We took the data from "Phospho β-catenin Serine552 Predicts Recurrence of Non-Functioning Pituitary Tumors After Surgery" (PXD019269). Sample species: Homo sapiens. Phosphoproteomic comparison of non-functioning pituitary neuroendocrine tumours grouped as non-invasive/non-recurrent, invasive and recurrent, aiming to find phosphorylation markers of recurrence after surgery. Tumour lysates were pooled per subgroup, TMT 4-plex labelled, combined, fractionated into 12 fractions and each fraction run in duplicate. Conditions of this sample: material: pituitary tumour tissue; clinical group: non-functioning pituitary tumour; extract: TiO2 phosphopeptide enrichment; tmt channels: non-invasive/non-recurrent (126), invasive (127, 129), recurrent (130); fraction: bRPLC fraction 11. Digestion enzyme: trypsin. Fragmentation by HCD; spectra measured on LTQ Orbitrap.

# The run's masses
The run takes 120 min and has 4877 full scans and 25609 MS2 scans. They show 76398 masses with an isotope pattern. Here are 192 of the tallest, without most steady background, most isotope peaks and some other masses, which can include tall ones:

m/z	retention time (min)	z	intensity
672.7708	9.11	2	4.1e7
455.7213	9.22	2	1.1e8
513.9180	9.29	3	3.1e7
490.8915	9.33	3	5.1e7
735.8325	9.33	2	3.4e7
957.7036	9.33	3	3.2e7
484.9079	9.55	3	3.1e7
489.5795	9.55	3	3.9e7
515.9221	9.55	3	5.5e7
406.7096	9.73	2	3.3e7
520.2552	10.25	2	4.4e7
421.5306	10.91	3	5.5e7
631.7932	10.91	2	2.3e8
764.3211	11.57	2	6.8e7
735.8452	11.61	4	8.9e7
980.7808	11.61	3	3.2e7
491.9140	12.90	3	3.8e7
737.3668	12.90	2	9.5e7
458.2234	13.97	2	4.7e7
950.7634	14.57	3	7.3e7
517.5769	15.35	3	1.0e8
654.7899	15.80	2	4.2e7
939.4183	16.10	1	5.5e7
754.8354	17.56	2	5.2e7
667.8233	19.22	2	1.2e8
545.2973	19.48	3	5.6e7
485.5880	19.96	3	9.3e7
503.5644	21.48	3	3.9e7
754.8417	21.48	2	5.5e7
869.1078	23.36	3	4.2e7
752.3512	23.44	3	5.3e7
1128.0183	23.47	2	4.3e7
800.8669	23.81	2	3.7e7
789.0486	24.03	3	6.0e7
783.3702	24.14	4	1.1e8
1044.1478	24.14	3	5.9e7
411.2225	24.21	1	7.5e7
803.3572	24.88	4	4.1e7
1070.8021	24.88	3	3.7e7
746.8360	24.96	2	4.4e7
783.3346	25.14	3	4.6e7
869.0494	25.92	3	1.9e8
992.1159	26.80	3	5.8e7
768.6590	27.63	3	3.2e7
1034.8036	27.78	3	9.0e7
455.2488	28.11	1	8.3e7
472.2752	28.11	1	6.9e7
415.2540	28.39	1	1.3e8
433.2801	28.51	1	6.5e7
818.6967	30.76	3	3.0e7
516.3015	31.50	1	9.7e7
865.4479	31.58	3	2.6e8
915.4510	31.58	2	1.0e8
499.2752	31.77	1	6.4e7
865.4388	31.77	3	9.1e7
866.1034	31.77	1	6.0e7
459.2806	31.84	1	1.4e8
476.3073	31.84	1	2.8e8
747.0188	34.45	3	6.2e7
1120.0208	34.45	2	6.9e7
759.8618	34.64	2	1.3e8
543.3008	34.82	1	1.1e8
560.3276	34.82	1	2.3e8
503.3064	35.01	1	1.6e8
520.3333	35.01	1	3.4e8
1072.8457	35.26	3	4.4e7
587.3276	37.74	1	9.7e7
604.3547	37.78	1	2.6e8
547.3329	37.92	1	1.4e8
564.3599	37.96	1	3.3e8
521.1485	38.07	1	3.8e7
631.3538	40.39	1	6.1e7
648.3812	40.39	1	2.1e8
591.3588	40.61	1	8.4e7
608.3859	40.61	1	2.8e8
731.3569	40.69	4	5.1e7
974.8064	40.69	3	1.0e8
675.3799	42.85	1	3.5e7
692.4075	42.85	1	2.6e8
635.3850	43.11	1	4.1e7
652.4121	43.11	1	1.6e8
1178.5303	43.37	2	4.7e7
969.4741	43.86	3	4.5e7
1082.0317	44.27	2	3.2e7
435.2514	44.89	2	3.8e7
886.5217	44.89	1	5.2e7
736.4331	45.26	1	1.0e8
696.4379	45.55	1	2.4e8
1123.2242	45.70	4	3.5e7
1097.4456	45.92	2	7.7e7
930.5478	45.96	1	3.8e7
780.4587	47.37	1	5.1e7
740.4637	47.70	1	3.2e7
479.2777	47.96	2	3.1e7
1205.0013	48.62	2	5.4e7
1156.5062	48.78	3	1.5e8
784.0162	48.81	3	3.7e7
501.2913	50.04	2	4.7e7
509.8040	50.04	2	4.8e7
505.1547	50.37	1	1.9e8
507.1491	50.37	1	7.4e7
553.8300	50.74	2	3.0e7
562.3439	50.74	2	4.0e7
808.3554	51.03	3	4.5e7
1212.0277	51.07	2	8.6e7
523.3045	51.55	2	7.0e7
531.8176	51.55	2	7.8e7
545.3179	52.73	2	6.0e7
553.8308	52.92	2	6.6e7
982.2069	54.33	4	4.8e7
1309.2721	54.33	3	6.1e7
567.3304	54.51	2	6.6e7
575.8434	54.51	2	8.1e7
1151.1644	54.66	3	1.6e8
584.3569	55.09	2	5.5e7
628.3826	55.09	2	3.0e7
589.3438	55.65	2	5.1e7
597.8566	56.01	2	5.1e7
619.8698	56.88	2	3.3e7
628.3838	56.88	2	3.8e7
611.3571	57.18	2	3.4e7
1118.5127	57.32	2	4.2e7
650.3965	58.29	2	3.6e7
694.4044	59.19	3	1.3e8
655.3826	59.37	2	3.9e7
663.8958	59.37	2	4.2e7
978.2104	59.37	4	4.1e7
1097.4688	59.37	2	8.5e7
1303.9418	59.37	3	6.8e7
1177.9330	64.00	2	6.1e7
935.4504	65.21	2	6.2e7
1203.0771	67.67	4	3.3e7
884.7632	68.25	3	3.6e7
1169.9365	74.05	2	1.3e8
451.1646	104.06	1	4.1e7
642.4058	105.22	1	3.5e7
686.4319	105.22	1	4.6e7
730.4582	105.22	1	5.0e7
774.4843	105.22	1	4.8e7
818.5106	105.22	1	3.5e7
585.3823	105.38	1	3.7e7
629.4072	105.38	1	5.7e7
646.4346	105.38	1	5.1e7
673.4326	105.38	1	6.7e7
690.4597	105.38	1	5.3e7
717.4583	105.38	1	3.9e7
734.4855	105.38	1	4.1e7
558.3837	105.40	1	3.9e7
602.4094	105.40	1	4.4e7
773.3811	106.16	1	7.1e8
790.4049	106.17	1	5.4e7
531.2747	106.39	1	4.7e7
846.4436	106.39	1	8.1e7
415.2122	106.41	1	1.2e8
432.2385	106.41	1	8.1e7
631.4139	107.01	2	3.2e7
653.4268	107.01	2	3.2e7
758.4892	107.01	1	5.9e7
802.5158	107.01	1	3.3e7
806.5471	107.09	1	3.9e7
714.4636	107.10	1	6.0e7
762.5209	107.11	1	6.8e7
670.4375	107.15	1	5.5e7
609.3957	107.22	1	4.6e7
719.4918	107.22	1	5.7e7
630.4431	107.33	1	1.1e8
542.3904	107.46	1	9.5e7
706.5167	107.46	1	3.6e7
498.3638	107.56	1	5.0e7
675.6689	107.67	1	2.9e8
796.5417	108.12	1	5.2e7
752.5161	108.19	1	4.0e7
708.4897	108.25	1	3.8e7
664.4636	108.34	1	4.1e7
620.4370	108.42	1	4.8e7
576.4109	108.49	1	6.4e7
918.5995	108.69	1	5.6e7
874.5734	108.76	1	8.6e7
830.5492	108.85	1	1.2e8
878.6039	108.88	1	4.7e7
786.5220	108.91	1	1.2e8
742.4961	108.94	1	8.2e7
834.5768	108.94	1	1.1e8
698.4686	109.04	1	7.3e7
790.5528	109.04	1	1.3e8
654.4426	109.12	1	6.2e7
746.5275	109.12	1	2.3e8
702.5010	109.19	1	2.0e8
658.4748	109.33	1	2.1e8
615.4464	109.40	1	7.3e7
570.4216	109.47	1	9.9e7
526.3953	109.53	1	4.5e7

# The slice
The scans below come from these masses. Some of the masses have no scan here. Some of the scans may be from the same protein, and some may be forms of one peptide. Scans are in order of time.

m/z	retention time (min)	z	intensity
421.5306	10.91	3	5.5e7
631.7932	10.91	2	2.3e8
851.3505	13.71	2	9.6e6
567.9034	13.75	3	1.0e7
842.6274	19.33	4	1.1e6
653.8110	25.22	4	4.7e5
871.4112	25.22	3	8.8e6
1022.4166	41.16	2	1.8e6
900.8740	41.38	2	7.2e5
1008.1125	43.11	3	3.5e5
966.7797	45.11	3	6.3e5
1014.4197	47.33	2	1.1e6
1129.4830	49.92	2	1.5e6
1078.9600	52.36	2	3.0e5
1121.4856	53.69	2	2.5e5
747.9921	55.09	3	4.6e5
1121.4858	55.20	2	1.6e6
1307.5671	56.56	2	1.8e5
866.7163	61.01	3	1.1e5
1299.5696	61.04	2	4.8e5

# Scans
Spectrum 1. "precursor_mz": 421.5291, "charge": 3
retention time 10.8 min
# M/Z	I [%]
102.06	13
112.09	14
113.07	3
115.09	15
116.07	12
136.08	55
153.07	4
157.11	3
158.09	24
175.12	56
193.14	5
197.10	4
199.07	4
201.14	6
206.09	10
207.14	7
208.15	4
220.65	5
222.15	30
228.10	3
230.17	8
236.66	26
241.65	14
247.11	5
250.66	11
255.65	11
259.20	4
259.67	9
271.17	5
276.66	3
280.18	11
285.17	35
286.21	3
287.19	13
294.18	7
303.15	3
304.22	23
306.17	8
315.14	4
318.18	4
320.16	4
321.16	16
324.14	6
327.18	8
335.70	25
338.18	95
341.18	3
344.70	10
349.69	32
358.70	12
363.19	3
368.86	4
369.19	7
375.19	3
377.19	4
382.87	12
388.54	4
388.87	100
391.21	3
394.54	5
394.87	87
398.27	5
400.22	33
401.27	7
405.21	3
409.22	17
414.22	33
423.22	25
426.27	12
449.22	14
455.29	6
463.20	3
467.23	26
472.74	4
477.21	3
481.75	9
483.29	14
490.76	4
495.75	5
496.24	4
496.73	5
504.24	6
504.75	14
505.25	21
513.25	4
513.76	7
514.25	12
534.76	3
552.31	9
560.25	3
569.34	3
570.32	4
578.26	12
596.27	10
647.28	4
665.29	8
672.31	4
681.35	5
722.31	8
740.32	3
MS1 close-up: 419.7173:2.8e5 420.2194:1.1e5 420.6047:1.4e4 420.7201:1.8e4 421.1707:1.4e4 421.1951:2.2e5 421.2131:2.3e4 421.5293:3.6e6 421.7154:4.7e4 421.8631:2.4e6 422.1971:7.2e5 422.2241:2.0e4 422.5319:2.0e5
Candidate peptides:
1. [+229.1629]-GRGS[+79.9663]EEYR | 99%
From: Secretogranin-1 (CHGB, P05060)
Peak assignments: imm E at 102.06; imm R-NH3 at 112.09; imm Y at 136.08; y1-H2O at 157.11; y1-NH3 at 158.09; y1 at 175.12; b2^2+ at 222.15; cleaved tag at 230.17; b3^2+ at 250.66; a1 at 259.20; b4-H3PO4^2+ at 285.17; b1 at 287.19; y2-NH3 at 321.16; y2 at 338.18; b5-H3PO4^2+ at 349.69; prec-H3PO4^3+ at 388.87; b6-H3PO4^2+ at 414.22; b2-NH3 at 426.27; y3-H2O at 449.22; b6^2+ at 463.20; y3 at 467.23; b3-NH3 at 483.29; b7-H3PO4^2+ at 495.75; b4-H3PO4 at 569.34; y4-H2O at 578.26; y4 at 596.27; y5-H3PO4 at 665.29; y6-H3PO4 at 722.31

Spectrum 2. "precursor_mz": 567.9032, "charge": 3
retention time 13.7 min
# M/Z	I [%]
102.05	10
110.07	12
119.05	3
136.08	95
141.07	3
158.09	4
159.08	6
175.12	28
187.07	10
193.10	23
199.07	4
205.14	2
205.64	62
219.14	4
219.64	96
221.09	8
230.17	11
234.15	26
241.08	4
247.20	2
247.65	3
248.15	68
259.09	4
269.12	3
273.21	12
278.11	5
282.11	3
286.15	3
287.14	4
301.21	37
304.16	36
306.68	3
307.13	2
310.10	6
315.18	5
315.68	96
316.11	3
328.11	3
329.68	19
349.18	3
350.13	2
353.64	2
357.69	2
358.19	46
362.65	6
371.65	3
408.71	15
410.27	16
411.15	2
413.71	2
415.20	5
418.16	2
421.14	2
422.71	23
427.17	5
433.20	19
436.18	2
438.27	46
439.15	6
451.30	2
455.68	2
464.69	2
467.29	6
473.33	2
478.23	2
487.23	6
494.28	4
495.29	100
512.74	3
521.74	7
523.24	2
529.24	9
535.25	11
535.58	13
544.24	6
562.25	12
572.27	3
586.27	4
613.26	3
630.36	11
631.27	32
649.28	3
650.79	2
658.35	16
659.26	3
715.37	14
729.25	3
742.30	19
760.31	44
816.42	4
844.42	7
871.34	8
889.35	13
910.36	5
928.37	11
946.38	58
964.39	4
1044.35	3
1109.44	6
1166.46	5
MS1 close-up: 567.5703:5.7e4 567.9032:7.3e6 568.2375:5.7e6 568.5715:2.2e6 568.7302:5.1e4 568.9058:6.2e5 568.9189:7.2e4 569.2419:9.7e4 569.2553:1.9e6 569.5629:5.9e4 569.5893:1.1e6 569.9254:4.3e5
Candidate peptides:
1. [+229.1629]-AHGYGEES[+79.9663]EEER | 99%
From: Secretogranin-1 (CHGB, P05060)
Peak assignments: imm E at 102.05; imm H at 110.07; imm Y at 136.08; y1-NH3 at 158.09; int(GE-CO) at 159.08; y1 at 175.12; int(GE) at 187.07; int(GY-CO) at 193.10; b2^2+ at 219.64; int(GY) at 221.09; cleaved tag at 230.17; int(EE-H2O) at 241.08; b3^2+ at 248.15; int(EE) at 259.09; a1 at 273.21; int(GYG) at 278.11; y2-H2O at 286.15; y2-NH3 at 287.14; b1 at 301.21; y2 at 304.16; int(GEE) at 316.11; b4^2+ at 329.68; b5-H2O^2+ at 349.18; int(YGE) at 350.13; b5^2+ at 358.19; a2 at 410.27; b6-H2O^2+ at 413.71; y3-H2O at 415.20; y6-NH3^2+ at 421.14; b6^2+ at 422.71; y3 at 433.20; b2 at 438.27; a3 at 467.29; b7-H2O^2+ at 478.23; b7^2+ at 487.23; b3 at 495.29; b8-H3PO4^2+ at 521.74; prec-H3PO4^3+ at 535.25; prec-H3PO4^3+ isotope at 535.58; y4-H2O at 544.24; y4 at 562.25; b9-H3PO4^2+ at 586.27; a4 at 630.36; y5-H3PO4 at 631.27; b10-H3PO4^2+ at 650.79; b4 at 658.35; b5 at 715.37; y5 at 729.25; y6-H3PO4 at 760.31; a6 at 816.42; b6 at 844.42; y7-H3PO4 at 889.35; y8-H3PO4 at 946.38; y8 at 1044.35; y9-H3PO4 at 1109.44; y10-H3PO4 at 1166.46

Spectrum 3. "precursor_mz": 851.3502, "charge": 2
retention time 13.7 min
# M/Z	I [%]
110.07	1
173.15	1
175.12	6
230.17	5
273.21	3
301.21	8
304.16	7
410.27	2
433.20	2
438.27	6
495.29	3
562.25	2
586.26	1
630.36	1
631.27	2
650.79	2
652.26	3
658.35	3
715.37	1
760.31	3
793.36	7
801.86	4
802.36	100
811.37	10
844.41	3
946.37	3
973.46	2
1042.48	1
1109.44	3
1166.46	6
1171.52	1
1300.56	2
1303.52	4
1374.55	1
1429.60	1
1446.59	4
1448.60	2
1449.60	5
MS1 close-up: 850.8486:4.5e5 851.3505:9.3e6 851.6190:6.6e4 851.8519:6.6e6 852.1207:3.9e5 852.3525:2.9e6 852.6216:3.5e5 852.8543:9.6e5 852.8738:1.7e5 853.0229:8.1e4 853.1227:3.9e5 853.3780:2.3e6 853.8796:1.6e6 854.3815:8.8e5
The same neutral mass as scan 2, in a different charge state and at about the same time. Shared peaks include scan 2's b3, b4, b5, b6, y1, y2, y3 and y4.
Candidate peptides:
1. [+229.1629]-AHGYGEES[+79.9663]EEER | 99%
From: Secretogranin-1 (CHGB, P05060)
Peak assignments: imm H at 110.07; y1 at 175.12; cleaved tag at 230.17; a1 at 273.21; b1 at 301.21; y2 at 304.16; a2 at 410.27; y3 at 433.20; b2 at 438.27; b3 at 495.29; y4 at 562.25; b9-H3PO4^2+ at 586.26; a4 at 630.36; y5-H3PO4 at 631.27; b10-H3PO4^2+ at 650.79; y11-H3PO4^2+ at 652.26; b4 at 658.35; b5 at 715.37; y6-H3PO4 at 760.31; prec-H3PO4^2+ at 802.36; b6 at 844.41; y8-H3PO4 at 946.37; b7 at 973.46; b8-H3PO4 at 1042.48; y9-H3PO4 at 1109.44; y10-H3PO4 at 1166.46; b9-H3PO4 at 1171.52; b10-H3PO4 at 1300.56; y11-H3PO4 at 1303.52; b11-H3PO4 at 1429.60

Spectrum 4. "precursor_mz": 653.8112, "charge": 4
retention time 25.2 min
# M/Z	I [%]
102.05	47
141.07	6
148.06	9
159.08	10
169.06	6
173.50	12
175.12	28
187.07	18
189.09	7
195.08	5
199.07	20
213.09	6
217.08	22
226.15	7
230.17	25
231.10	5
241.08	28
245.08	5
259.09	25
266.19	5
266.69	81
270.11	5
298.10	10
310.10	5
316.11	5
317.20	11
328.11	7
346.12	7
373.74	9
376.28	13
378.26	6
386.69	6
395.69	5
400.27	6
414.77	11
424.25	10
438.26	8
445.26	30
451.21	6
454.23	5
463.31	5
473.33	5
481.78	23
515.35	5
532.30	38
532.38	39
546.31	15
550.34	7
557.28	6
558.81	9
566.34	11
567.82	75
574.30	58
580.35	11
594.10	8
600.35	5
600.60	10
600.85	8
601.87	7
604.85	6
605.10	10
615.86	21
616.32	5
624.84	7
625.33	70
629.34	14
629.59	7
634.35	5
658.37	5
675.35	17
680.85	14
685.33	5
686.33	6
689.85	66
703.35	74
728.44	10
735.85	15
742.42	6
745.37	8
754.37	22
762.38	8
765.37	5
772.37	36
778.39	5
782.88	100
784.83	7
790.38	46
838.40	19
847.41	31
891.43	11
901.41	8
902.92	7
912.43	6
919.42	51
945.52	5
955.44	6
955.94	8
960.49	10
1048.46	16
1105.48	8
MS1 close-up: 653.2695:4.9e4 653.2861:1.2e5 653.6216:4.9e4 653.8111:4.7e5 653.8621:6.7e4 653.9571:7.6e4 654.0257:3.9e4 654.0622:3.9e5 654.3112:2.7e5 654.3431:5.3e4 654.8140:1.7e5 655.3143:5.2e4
Candidate peptides:
1. [+229.1629]-SQEESEEGEEDATSEVDK[+229.1629]R | 99%
From: Secretogranin-1 (CHGB, P05060)
Peak assignments: imm E at 102.05; int(EG-CO) at 159.08; int(EG-H2O) at 169.06; y1 at 175.12; int(EG) at 187.07; int(TS) at 189.09; int(ES-H2O) at 199.07; int(ES) at 217.08; cleaved tag at 230.17; int(EE-CO) at 231.10; int(EE-H2O) at 241.08; int(ED) at 245.08; int(EE) at 259.09; y2^2+ at 266.69; int(EEG-H2O) at 298.10; int(EEG) at 316.11; b1 at 317.20; int(EES-H2O) at 328.11; int(EES) at 346.12; y4^2+ at 373.74; y5^2+ at 438.26; b2 at 445.26; y6^2+ at 481.78; y2-NH3 at 515.35; y7^2+ at 532.30; y2 at 532.38; a3 at 546.31; b3-NH3 at 557.28; y8-H2O^2+ at 558.81; y8^2+ at 567.82; b3 at 574.30; y9-H2O^2+ at 616.32; y9^2+ at 625.33; a4 at 675.35; y10-H2O^2+ at 680.85; b4-H2O at 685.33; y10^2+ at 689.85; b4 at 703.35; y11-H2O^2+ at 745.37; y11^2+ at 754.37; a5 at 762.38; b5-H2O at 772.37; y12^2+ at 782.88; b5 at 790.38; y13-H2O^2+ at 838.40; y13^2+ at 847.41; a6 at 891.43; b6-H2O at 901.41; y14-H2O^2+ at 902.92; b6 at 919.42; y6-NH3 at 945.52; y15^2+ at 955.44; y15^2+ isotope at 955.94; b7 at 1048.46; b8 at 1105.48

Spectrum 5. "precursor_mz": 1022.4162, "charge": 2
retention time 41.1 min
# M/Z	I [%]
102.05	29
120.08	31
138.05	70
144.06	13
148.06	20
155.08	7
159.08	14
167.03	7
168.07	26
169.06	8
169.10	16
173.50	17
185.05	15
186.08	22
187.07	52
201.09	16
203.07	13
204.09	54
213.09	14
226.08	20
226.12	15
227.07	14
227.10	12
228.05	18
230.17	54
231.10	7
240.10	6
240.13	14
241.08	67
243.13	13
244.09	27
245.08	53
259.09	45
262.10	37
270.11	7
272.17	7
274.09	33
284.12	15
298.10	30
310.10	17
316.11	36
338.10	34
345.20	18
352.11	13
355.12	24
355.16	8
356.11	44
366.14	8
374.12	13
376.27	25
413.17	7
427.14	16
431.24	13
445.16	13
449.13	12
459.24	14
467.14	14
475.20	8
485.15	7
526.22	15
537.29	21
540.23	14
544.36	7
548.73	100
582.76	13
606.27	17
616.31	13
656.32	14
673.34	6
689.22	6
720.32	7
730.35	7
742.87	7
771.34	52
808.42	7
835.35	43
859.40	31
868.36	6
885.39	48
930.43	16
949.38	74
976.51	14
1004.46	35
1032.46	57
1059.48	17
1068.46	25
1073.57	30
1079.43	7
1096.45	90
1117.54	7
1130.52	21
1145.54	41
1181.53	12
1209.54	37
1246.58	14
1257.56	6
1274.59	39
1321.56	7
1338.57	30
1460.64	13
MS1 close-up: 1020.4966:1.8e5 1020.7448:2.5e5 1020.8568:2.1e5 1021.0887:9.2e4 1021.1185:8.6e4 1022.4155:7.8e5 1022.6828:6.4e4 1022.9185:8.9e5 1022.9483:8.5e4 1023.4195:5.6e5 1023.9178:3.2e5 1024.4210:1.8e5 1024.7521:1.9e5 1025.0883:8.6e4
Candidate peptides:
1. [+229.1629]-DNM[+15.9949]NDNFLEGEEENE | 99%
From: Secretogranin-1 (CHGB, P05060)
Peak assignments: imm E at 102.05; imm F at 120.08; y1 at 148.06; cleaved tag at 230.17; y2-H2O at 244.09; y2-NH3 at 245.08; y2 at 262.10; int(EGE-H2O) at 298.10; int(EGE) at 316.11; b1 at 345.20; y3-NH3 at 374.12; a2 at 431.24; int(EGEE) at 445.16; b2 at 459.24; b3 at 606.27; b4-CH4SO at 656.32; y6-NH3 at 689.22; b4 at 720.32; b5-CH4SO at 771.34; b5 at 835.35; b6-CH4SO at 885.39; b6 at 949.38; b7-CH4SO at 1032.46; a7 at 1068.46; b7-NH3 at 1079.43; b7 at 1096.45; b8-CH4SO at 1145.54; a8 at 1181.53; b8 at 1209.54; b9-CH4SO at 1274.59; b9-NH3 at 1321.56; b9 at 1338.57; b11-CH4SO at 1460.64

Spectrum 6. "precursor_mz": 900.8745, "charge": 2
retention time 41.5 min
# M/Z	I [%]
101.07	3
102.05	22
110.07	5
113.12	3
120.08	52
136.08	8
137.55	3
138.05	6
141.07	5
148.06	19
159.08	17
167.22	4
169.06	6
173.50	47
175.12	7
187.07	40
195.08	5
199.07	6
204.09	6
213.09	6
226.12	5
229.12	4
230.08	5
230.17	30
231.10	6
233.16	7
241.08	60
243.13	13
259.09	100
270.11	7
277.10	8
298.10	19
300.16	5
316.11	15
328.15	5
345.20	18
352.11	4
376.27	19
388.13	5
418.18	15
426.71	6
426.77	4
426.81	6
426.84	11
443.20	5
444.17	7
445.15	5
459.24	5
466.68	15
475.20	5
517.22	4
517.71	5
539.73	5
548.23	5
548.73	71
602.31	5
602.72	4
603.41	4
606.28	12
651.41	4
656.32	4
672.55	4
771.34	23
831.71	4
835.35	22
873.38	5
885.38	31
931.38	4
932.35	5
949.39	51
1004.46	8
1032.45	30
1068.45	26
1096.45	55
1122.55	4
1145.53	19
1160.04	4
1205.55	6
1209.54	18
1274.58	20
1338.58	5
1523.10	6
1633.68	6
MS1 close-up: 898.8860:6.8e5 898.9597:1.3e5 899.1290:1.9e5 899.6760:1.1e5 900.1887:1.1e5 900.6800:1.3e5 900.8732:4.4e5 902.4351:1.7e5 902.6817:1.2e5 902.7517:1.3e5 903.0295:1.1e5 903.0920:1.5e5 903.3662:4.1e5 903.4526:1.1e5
Relative to scan 5, the neutral mass is about 243.08 Da lighter. Shared peaks include scan 5's b2, b3, b5, b6, b7, b8, b9 and y1.
Candidate peptides:
1. [+229.1629]-DNM[+15.9949]NDNFLEGEEE | 99%
From: Secretogranin-1 (CHGB, P05060)
Peak assignments: imm E at 102.05; imm F at 120.08; y1 at 148.06; cleaved tag at 230.17; y2-H2O at 259.09; y2 at 277.10; int(EGE-H2O) at 298.10; int(LEG) at 300.16; int(EGE) at 316.11; b1 at 345.20; y3-H2O at 388.13; y4-H2O at 445.15; b2 at 459.24; b3 at 606.28; b4-CH4SO at 656.32; b5-CH4SO at 771.34; b5 at 835.35; b6-CH4SO at 885.38; b6-H2O at 931.38; b6-NH3 at 932.35; b6 at 949.39; b7-CH4SO at 1032.45; a7 at 1068.45; b7 at 1096.45; b8-CH4SO at 1145.53; b8 at 1209.54; b9-CH4SO at 1274.58; b9 at 1338.58

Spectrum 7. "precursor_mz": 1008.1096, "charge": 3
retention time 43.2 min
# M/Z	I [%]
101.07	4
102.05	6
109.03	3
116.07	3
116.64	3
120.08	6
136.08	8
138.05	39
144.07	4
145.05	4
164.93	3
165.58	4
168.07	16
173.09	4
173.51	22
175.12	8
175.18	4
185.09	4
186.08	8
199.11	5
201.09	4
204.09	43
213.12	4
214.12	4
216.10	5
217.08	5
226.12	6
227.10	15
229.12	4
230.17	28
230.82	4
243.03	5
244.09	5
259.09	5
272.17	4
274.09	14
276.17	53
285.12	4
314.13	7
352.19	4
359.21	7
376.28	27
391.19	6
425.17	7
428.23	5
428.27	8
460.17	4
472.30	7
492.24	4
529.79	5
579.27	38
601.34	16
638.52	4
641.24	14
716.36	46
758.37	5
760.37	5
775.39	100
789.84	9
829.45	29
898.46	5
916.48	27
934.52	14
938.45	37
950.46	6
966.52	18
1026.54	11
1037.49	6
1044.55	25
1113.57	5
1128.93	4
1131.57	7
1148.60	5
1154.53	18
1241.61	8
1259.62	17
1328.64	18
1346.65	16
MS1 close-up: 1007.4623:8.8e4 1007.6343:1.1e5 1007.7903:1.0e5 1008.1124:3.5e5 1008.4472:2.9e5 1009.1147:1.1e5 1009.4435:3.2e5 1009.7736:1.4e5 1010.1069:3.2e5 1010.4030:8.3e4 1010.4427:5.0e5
Candidate peptides:
1. [+229.1629]-EIEDLSQSQSPES[+79.9663]ETDYPVSTDTR | 95%
From: Neurobeachin (NBEA, Q8NFP9)
Peak assignments: imm Q at 101.07; imm E at 102.05; imm Y at 136.08; y1 at 175.12; int(SP) at 185.09; int(PE-CO) at 199.11; int(SQ) at 216.10; int(TD) at 217.08; int(PE) at 227.10; int(DL) at 229.12; cleaved tag at 230.17; y2 at 276.17; int(SPE) at 314.13; b1 at 359.21; y3 at 391.19; b2 at 472.30; y4 at 492.24; y5 at 579.27; b3 at 601.34; b4 at 716.36; y7-NH3 at 758.37; y7 at 775.39; y14-H3PO4^2+ at 789.84; b5 at 829.45; b6-H2O at 898.46; b6 at 916.48; y8 at 938.45; b7-H2O at 1026.54; b7 at 1044.55; b8-H2O at 1113.57; b8 at 1131.57; y10 at 1154.53; b9-H2O at 1241.61; b9 at 1259.62; b10-H2O at 1328.64

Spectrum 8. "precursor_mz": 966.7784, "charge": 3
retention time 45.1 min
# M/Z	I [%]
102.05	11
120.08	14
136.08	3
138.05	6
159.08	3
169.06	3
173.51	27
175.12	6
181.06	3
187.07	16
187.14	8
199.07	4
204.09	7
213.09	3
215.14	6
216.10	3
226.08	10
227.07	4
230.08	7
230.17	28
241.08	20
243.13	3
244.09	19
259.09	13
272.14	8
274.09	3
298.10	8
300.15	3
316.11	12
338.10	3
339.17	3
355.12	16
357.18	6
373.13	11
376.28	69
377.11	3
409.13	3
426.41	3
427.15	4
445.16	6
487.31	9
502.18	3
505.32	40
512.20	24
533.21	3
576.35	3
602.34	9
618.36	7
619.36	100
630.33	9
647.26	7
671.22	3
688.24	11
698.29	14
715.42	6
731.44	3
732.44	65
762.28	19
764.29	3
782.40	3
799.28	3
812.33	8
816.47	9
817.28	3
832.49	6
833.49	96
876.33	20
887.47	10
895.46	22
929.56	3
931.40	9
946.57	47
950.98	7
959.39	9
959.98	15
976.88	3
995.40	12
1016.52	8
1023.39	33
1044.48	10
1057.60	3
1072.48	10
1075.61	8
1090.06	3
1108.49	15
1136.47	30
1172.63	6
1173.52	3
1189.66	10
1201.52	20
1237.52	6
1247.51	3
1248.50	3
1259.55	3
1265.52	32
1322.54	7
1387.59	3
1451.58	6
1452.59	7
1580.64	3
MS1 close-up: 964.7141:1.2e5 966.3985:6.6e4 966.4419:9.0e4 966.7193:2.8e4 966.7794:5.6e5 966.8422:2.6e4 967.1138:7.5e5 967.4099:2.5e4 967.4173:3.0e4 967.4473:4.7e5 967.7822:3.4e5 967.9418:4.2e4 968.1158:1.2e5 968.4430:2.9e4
Candidate peptides:
1. RDNM[+15.9949]NDNFLEGEEENELTLNEK[+229.1629] | 99%
From: Secretogranin-1 (CHGB, P05060)
Peak assignments: imm E at 102.05; imm F at 120.08; int(EG-CO) at 159.08; int(EG-H2O) at 169.06; int(EG) at 187.07; int(LT-CO) at 187.14; int(LT) at 215.14; int(EN-CO) at 216.10; int(EN-H2O) at 226.08; int(DN) at 230.08; cleaved tag at 230.17; int(EE-H2O) at 241.08; int(LE) at 243.13; int(EN) at 244.09; int(EE) at 259.09; b2 at 272.14; int(EGE-H2O) at 298.10; int(LEG) at 300.15; int(EGE) at 316.11; int(NEL-H2O) at 339.17; int(NEL) at 357.18; b6-NH3^2+ at 373.13; y1 at 376.28; int(DNM[+15.9949]) at 377.11; int(EGEE) at 445.16; y2-H2O at 487.31; int(EEEN) at 502.18; y2 at 505.32; b8^2+ at 512.20; b4 at 533.21; y3-NH3 at 602.34; y3 at 619.36; b5 at 647.26; b6-CH4SO at 698.29; y4-NH3 at 715.42; y4 at 732.44; b6 at 762.28; b7-CH4SO at 812.33; y5-NH3 at 816.47; y5 at 833.49; b7 at 876.33; y6-NH3 at 929.56; y6 at 946.57; b8-CH4SO at 959.39; b16^2+ at 976.88; a8 at 995.40; b8 at 1023.39; y7-H2O at 1057.60; b9-CH4SO at 1072.48; y7 at 1075.61; a9 at 1108.49; b9 at 1136.47; y8-NH3 at 1172.63; y8 at 1189.66; b10-CH4SO at 1201.52; a10 at 1237.52; b10-H2O at 1247.51; b10-H2O isotope at 1248.50; b10 at 1265.52; b11 at 1322.54; b12-CH4SO at 1387.59; b12 at 1451.58; b12 isotope at 1452.59; b13 at 1580.64

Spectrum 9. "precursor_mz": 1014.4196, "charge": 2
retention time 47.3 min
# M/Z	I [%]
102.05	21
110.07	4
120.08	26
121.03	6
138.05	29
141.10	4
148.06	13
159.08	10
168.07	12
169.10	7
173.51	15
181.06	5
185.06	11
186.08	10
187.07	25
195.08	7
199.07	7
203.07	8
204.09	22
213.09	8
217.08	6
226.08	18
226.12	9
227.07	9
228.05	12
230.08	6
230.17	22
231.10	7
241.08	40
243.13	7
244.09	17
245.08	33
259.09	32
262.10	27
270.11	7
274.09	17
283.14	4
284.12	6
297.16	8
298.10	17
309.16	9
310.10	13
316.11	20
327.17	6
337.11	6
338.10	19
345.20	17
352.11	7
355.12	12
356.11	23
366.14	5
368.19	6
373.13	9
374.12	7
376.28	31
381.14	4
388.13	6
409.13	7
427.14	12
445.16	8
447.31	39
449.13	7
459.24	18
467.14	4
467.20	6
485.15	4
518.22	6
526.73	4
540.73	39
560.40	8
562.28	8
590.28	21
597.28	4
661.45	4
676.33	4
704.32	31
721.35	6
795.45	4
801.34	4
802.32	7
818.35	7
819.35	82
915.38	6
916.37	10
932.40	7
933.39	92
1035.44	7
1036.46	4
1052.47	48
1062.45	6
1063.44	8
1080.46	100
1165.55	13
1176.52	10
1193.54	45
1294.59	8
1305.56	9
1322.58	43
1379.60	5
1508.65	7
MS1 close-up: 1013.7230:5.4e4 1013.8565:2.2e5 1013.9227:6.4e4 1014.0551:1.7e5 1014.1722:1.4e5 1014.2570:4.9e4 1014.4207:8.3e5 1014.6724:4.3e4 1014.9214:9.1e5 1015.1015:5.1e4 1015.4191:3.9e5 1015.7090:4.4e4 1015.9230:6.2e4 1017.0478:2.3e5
Against scan 5, this peptide measures about 15.99 Da lighter. Recurring here: that scan's b1, b2, y1 and y2. Shifted by that mass: that scan's b3 to 590.28, b4 to 704.32, b5 to 819.35, b6 to 933.39, b7 to 1080.46.
Candidate peptides:
1. [+229.1629]-DNMNDNFLEGEEENE | 99%
From: Secretogranin-1 (CHGB, P05060)
Peak assignments: imm E at 102.05; imm F at 120.08; y1 at 148.06; int(EG-CO) at 159.08; int(EG) at 187.07; int(ND) at 230.08; cleaved tag at 230.17; int(EE-CO) at 231.10; int(EE-H2O) at 241.08; int(LE) at 243.13; y2-H2O at 244.09; y2-NH3 at 245.08; int(EE) at 259.09; y2 at 262.10; int(EGE-H2O) at 298.10; int(EGE) at 316.11; b1 at 345.20; y3-H2O at 373.13; y3-NH3 at 374.12; int(EEE) at 388.13; int(EGEE) at 445.16; b2 at 459.24; a3 at 562.28; b3 at 590.28; a4 at 676.33; b4 at 704.32; b5-H2O at 801.34; b5-NH3 at 802.32; b5 at 819.35; b6-H2O at 915.38; b6-NH3 at 916.37; b6 at 933.39; a7 at 1052.47; b7-H2O at 1062.45; b7-NH3 at 1063.44; b7 at 1080.46; a8 at 1165.55; b8-NH3 at 1176.52; b8 at 1193.54; a9 at 1294.59; b9-NH3 at 1305.56; b9 at 1322.58; b10 at 1379.60; b11 at 1508.65

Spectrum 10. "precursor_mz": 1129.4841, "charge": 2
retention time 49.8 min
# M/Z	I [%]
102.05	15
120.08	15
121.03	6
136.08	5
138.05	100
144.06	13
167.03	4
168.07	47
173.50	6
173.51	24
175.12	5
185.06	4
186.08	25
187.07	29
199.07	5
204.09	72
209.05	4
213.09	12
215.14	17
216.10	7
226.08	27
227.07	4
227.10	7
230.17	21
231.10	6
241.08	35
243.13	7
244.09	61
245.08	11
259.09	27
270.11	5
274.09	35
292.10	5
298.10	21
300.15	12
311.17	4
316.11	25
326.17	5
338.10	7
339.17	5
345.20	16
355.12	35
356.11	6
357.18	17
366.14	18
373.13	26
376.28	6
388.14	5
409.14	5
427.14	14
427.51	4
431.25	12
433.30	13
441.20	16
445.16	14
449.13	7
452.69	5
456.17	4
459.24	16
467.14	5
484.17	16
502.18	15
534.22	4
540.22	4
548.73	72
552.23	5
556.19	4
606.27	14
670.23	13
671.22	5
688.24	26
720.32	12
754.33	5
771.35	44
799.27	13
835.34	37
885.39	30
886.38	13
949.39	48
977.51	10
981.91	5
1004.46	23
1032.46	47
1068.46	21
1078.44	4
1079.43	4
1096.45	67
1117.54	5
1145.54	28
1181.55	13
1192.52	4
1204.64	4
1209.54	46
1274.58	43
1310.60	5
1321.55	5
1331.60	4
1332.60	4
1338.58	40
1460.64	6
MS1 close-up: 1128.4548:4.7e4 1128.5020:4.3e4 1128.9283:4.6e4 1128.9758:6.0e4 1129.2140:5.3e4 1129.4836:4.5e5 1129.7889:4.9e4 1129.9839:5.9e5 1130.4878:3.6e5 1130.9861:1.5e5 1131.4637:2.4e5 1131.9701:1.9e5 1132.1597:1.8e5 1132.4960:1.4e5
Compared with scan 5, the neutral mass is about 214.14 Da heavier. Recurring here: that scan's b2, b3, b4, b5, b6, b7, b8 and b9.
Candidate peptides:
1. [+229.1629]-DNM[+15.9949]NDNFLEGEEENELT | 99%
From: Secretogranin-1 (CHGB, P05060)
Peak assignments: y1-H2O at 102.05; imm F at 120.08; y2-H2O at 215.14; cleaved tag at 230.17; int(EGE-H2O) at 298.10; int(LEG) at 300.15; int(EGE) at 316.11; int(NEL-H2O) at 339.17; b1 at 345.20; int(EEN-H2O) at 355.12; int(NEL) at 357.18; int(EEN) at 373.13; int(EEE) at 388.14; a2 at 431.25; int(EGEE) at 445.16; b2 at 459.24; int(EEEN) at 502.18; b3 at 606.27; b4 at 720.32; b5-CH4SO at 771.35; b5 at 835.34; b6-CH4SO at 885.39; b6 at 949.39; b7-CH4SO at 1032.46; a7 at 1068.46; b7-H2O at 1078.44; b7-NH3 at 1079.43; b7 at 1096.45; b8-CH4SO at 1145.54; a8 at 1181.55; b8-NH3 at 1192.52; b8 at 1209.54; b9-CH4SO at 1274.58; b9-NH3 at 1321.55; b10-CH4SO at 1331.60; b10-CH4SO isotope at 1332.60; b9 at 1338.58; b11-CH4SO at 1460.64

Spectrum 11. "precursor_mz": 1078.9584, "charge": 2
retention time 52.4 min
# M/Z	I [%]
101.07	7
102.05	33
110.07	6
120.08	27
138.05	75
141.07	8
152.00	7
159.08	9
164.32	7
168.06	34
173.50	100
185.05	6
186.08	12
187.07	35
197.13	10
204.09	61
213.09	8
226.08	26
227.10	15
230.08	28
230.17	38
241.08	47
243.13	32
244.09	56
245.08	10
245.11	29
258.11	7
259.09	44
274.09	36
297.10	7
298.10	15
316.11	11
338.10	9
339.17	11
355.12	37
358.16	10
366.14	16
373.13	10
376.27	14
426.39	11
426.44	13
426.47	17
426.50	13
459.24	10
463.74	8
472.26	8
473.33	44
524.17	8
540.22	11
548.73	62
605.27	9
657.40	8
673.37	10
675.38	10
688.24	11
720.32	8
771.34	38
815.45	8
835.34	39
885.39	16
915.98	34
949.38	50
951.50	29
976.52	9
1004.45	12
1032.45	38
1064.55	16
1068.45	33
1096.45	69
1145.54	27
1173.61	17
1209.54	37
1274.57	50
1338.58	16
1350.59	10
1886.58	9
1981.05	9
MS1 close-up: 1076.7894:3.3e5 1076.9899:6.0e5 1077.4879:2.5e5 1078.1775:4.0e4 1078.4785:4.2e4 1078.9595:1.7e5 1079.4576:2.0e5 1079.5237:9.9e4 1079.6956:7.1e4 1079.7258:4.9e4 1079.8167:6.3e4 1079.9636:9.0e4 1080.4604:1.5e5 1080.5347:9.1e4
Compared with scan 10, the neutral mass is about 101.05 Da lighter. Recurring here: scan 10's b2, b4, b5, b6, b7, b8 and b9.
Candidate peptides:
1. [+229.1629]-DNM[+15.9949]NDNFLEGEEENEL | 85%
From: Secretogranin-1 (CHGB, P05060)
Peak assignments: imm E at 102.05; imm F at 120.08; cleaved tag at 230.17; y2-H2O at 243.13; y3-NH3 at 358.16; b2 at 459.24; b4 at 720.32; b5-CH4SO at 771.34; b5 at 835.34; b6-CH4SO at 885.39; b6 at 949.38; b7-CH4SO at 1032.45; a7 at 1068.45; b7 at 1096.45; b8-CH4SO at 1145.54; b8 at 1209.54; b9 at 1338.58

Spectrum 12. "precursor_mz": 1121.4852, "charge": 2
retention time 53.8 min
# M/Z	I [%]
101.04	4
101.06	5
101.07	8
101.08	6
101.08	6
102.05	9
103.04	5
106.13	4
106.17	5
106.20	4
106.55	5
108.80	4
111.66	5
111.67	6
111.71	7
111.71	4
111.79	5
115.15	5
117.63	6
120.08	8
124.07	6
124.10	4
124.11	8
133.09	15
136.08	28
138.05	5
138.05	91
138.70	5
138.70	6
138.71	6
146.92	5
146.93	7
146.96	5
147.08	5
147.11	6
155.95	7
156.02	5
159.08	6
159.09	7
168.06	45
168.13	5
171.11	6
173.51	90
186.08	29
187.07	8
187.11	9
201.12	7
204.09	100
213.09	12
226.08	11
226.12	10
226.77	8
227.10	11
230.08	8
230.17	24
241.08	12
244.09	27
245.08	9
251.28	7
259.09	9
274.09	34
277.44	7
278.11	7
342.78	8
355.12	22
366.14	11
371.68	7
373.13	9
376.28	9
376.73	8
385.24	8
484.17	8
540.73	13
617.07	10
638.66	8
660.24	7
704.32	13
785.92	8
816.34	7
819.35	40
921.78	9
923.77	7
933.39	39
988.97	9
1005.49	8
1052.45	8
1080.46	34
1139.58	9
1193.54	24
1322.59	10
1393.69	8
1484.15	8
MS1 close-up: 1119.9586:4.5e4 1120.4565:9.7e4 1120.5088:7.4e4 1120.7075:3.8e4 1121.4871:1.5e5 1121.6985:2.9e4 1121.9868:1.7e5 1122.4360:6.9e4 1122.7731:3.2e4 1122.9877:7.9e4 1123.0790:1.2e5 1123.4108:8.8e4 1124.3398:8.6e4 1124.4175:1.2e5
Against scan 10, this peptide measures about 16.00 Da lighter. Moved by the same mass: scan 10's b4 to 704.32, b5 to 819.35, b6 to 933.39, b7 to 1080.46, b8 to 1193.54.
Candidate peptides:
1. [+229.1629]-DNMNDNFLEGEEENELT | 80%
From: Secretogranin-1 (CHGB, P05060), if the peptide is right
Peak assignments: y1-H2O at 102.05; imm F at 120.08; cleaved tag at 230.17; b4 at 704.32; b5 at 819.35; b6 at 933.39; b7 at 1080.46; b8 at 1193.54; b9 at 1322.59

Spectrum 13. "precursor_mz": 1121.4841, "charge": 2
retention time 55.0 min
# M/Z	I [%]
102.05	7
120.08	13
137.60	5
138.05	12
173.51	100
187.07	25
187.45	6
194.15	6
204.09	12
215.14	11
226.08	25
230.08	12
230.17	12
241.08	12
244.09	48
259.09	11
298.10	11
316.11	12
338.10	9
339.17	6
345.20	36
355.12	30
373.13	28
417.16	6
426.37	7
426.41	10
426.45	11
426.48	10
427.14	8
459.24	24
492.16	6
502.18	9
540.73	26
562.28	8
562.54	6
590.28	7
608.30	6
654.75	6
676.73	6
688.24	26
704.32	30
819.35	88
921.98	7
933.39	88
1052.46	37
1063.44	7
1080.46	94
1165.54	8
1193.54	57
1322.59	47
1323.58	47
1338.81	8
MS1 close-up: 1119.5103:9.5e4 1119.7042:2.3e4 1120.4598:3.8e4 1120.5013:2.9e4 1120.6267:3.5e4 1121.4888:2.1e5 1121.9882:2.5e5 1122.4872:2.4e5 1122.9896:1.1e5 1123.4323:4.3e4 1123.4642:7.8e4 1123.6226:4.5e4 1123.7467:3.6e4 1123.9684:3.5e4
Relative to scan 10, this peptide measures about 16.00 Da lighter. Recurring here: that scan's b1 and b2. Shifted by that mass: that scan's b3 to 590.28, b4 to 704.32, b5 to 819.35, b6 to 933.39, b7 to 1080.46.
Candidate peptides:
1. [+229.1629]-DNMNDNFLEGEEENELT | 99%
From: Secretogranin-1 (CHGB, P05060)
Peak assignments: y1-H2O at 102.05; imm F at 120.08; int(EG) at 187.07; y2-H2O at 215.14; int(EN-H2O) at 226.08; int(ND) at 230.08; cleaved tag at 230.17; int(EE-H2O) at 241.08; int(EN) at 244.09; int(EE) at 259.09; int(EGE-H2O) at 298.10; int(EGE) at 316.11; b1 at 345.20; int(EEN-H2O) at 355.12; int(EEN) at 373.13; b2 at 459.24; int(EEEN) at 502.18; a3 at 562.28; b3 at 590.28; b4 at 704.32; b5 at 819.35; b6 at 933.39; a7 at 1052.46; b7-NH3 at 1063.44; b7 at 1080.46; a8 at 1165.54; b8 at 1193.54; b9 at 1322.59; b9 isotope at 1323.58

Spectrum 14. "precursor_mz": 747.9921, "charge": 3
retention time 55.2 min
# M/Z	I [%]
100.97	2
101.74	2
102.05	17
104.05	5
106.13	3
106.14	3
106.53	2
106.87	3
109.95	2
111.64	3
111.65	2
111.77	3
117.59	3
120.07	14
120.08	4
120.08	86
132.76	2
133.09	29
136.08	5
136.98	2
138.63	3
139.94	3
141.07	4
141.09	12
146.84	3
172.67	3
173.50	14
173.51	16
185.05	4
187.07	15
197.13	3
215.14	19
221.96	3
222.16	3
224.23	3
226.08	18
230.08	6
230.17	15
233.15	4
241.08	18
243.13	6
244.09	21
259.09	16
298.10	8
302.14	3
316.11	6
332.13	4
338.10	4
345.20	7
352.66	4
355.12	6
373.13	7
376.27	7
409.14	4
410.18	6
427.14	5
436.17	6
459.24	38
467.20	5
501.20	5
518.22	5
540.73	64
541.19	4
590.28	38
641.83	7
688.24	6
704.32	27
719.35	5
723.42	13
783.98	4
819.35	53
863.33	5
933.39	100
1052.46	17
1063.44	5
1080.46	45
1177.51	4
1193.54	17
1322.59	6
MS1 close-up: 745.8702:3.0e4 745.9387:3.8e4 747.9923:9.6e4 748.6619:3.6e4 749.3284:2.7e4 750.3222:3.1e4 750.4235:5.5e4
The same neutral mass as scan 13, at another charge and at about the same time. Shared peaks include that scan's b2, b3, b4, b5, b6, b7, b8 and b9.
Candidate peptides:
1. [+229.1629]-DNMNDNFLEGEEENELT | 99%
From: Secretogranin-1 (CHGB, P05060)
Peak assignments: y1-H2O at 102.05; imm M at 104.05; y1 at 120.07; imm F at 120.08; int(EG) at 187.07; y2-H2O at 215.14; int(EN-H2O) at 226.08; int(ND) at 230.08; cleaved tag at 230.17; y2 at 233.15; int(EE-H2O) at 241.08; int(LE) at 243.13; int(EN) at 244.09; int(EE) at 259.09; int(EGE-H2O) at 298.10; int(EGE) at 316.11; b1 at 345.20; int(EEN-H2O) at 355.12; int(EEN) at 373.13; b2 at 459.24; b3 at 590.28; b4 at 704.32; b5 at 819.35; b6 at 933.39; a7 at 1052.46; b7-NH3 at 1063.44; b7 at 1080.46; b8 at 1193.54; b9 at 1322.59

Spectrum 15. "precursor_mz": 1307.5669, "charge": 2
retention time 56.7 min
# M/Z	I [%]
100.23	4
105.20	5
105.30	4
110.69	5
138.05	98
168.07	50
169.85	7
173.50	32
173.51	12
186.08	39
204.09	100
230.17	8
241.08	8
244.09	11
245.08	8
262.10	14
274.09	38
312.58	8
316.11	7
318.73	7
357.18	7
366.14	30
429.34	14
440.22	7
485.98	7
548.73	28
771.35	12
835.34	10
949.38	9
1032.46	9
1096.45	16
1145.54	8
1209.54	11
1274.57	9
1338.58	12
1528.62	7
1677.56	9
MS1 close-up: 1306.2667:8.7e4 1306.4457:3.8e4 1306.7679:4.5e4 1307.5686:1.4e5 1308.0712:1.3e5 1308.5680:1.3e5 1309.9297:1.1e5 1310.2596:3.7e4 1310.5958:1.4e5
Relative to scan 10, the neutral mass is about 356.17 Da heavier. The peaks in common include that scan's b5, b6, b7, b8 and b9.
Candidate peptides:
1. [+229.1629]-DNM[+15.9949]NDNFLEGEEENELTLNE | 90%
From: Secretogranin-1 (CHGB, P05060)
Peak assignments: cleaved tag at 230.17; y2-H2O at 244.09; y2-NH3 at 245.08; y2 at 262.10; y3-H2O at 357.18; b5-CH4SO at 771.35; b5 at 835.34; b6 at 949.38; b7-CH4SO at 1032.46; b7 at 1096.45; b8-CH4SO at 1145.54; b8 at 1209.54; b9 at 1338.58

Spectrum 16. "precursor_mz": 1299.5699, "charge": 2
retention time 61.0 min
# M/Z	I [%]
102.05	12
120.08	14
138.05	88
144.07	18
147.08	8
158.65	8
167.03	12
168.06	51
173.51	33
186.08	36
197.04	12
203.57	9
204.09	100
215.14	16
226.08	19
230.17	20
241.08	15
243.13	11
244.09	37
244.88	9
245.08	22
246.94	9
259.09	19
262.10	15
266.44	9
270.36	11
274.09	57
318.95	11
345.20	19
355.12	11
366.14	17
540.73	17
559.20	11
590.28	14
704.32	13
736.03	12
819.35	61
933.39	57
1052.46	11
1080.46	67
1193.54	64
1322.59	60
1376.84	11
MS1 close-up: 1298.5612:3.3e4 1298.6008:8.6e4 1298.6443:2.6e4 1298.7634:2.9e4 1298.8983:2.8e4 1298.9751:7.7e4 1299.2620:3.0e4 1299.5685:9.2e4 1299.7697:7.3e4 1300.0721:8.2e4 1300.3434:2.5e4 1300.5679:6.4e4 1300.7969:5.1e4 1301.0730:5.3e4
Against scan 15, the neutral mass is about 15.99 Da lighter. The peaks in common include that scan's y2. Shifted by that mass: that scan's b5 to 819.35, b6 to 933.39, b7 to 1080.46, b8 to 1193.54, b9 to 1322.59.
Candidate peptides:
1. [+229.1629]-DNMNDNFLEGEEENELTLNE | 90%
From: Secretogranin-1 (CHGB, P05060)
Peak assignments: imm E at 102.05; imm F at 120.08; cleaved tag at 230.17; y2-H2O at 244.09; y2-NH3 at 245.08; y2 at 262.10; b1 at 345.20; b3 at 590.28; b4 at 704.32; b5 at 819.35; b6 at 933.39; a7 at 1052.46; b7 at 1080.46; b8 at 1193.54; b9 at 1322.59

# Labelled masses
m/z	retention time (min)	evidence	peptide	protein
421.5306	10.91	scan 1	[+229.1629]-GRGS[+79.9663]EEYR	CHGB
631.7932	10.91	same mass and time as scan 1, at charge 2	[+229.1629]-GRGS[+79.9663]EEYR	CHGB
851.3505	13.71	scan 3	[+229.1629]-AHGYGEES[+79.9663]EEER	CHGB
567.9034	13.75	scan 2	[+229.1629]-AHGYGEES[+79.9663]EEER	CHGB
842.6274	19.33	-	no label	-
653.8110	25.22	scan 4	[+229.1629]-SQEESEEGEEDATSEVDK[+229.1629]R	CHGB
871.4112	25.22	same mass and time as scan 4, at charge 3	[+229.1629]-SQEESEEGEEDATSEVDK[+229.1629]R	CHGB
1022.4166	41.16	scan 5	[+229.1629]-DNM[+15.9949]NDNFLEGEEENE	CHGB
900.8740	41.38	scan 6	[+229.1629]-DNM[+15.9949]NDNFLEGEEE	CHGB
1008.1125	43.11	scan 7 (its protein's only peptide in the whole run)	[+229.1629]-EIEDLSQSQSPES[+79.9663]ETDYPVSTDTR	NBEA (rests on one peptide)
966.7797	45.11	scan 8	RDNM[+15.9949]NDNFLEGEEENELTLNEK[+229.1629]	CHGB
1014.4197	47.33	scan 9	[+229.1629]-DNMNDNFLEGEEENE	CHGB
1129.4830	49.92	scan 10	[+229.1629]-DNM[+15.9949]NDNFLEGEEENELT	CHGB
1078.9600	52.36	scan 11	[+229.1629]-DNM[+15.9949]NDNFLEGEEENEL	CHGB
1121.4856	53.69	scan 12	[+229.1629]-DNMNDNFLEGEEENELT (uncertain)	CHGB, if the peptide is right
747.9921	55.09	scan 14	[+229.1629]-DNMNDNFLEGEEENELT	CHGB
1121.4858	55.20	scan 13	[+229.1629]-DNMNDNFLEGEEENELT	CHGB
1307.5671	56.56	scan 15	[+229.1629]-DNM[+15.9949]NDNFLEGEEENELTLNE	CHGB
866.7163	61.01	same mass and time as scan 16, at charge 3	[+229.1629]-DNMNDNFLEGEEENELTLNE	CHGB
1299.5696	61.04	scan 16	[+229.1629]-DNMNDNFLEGEEENELTLNE	CHGB

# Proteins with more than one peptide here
- Scans 1, 2, 3, 4, 5, 6, 8, 9, 10, 11, 13, 14, 15 and 16: 9 peptides of Secretogranin-1 (CHGB, P05060). These scans cover residues 259-277, 364-371, 398-409 and 539-560 of its 677 residues. Scan 12 may belong here too.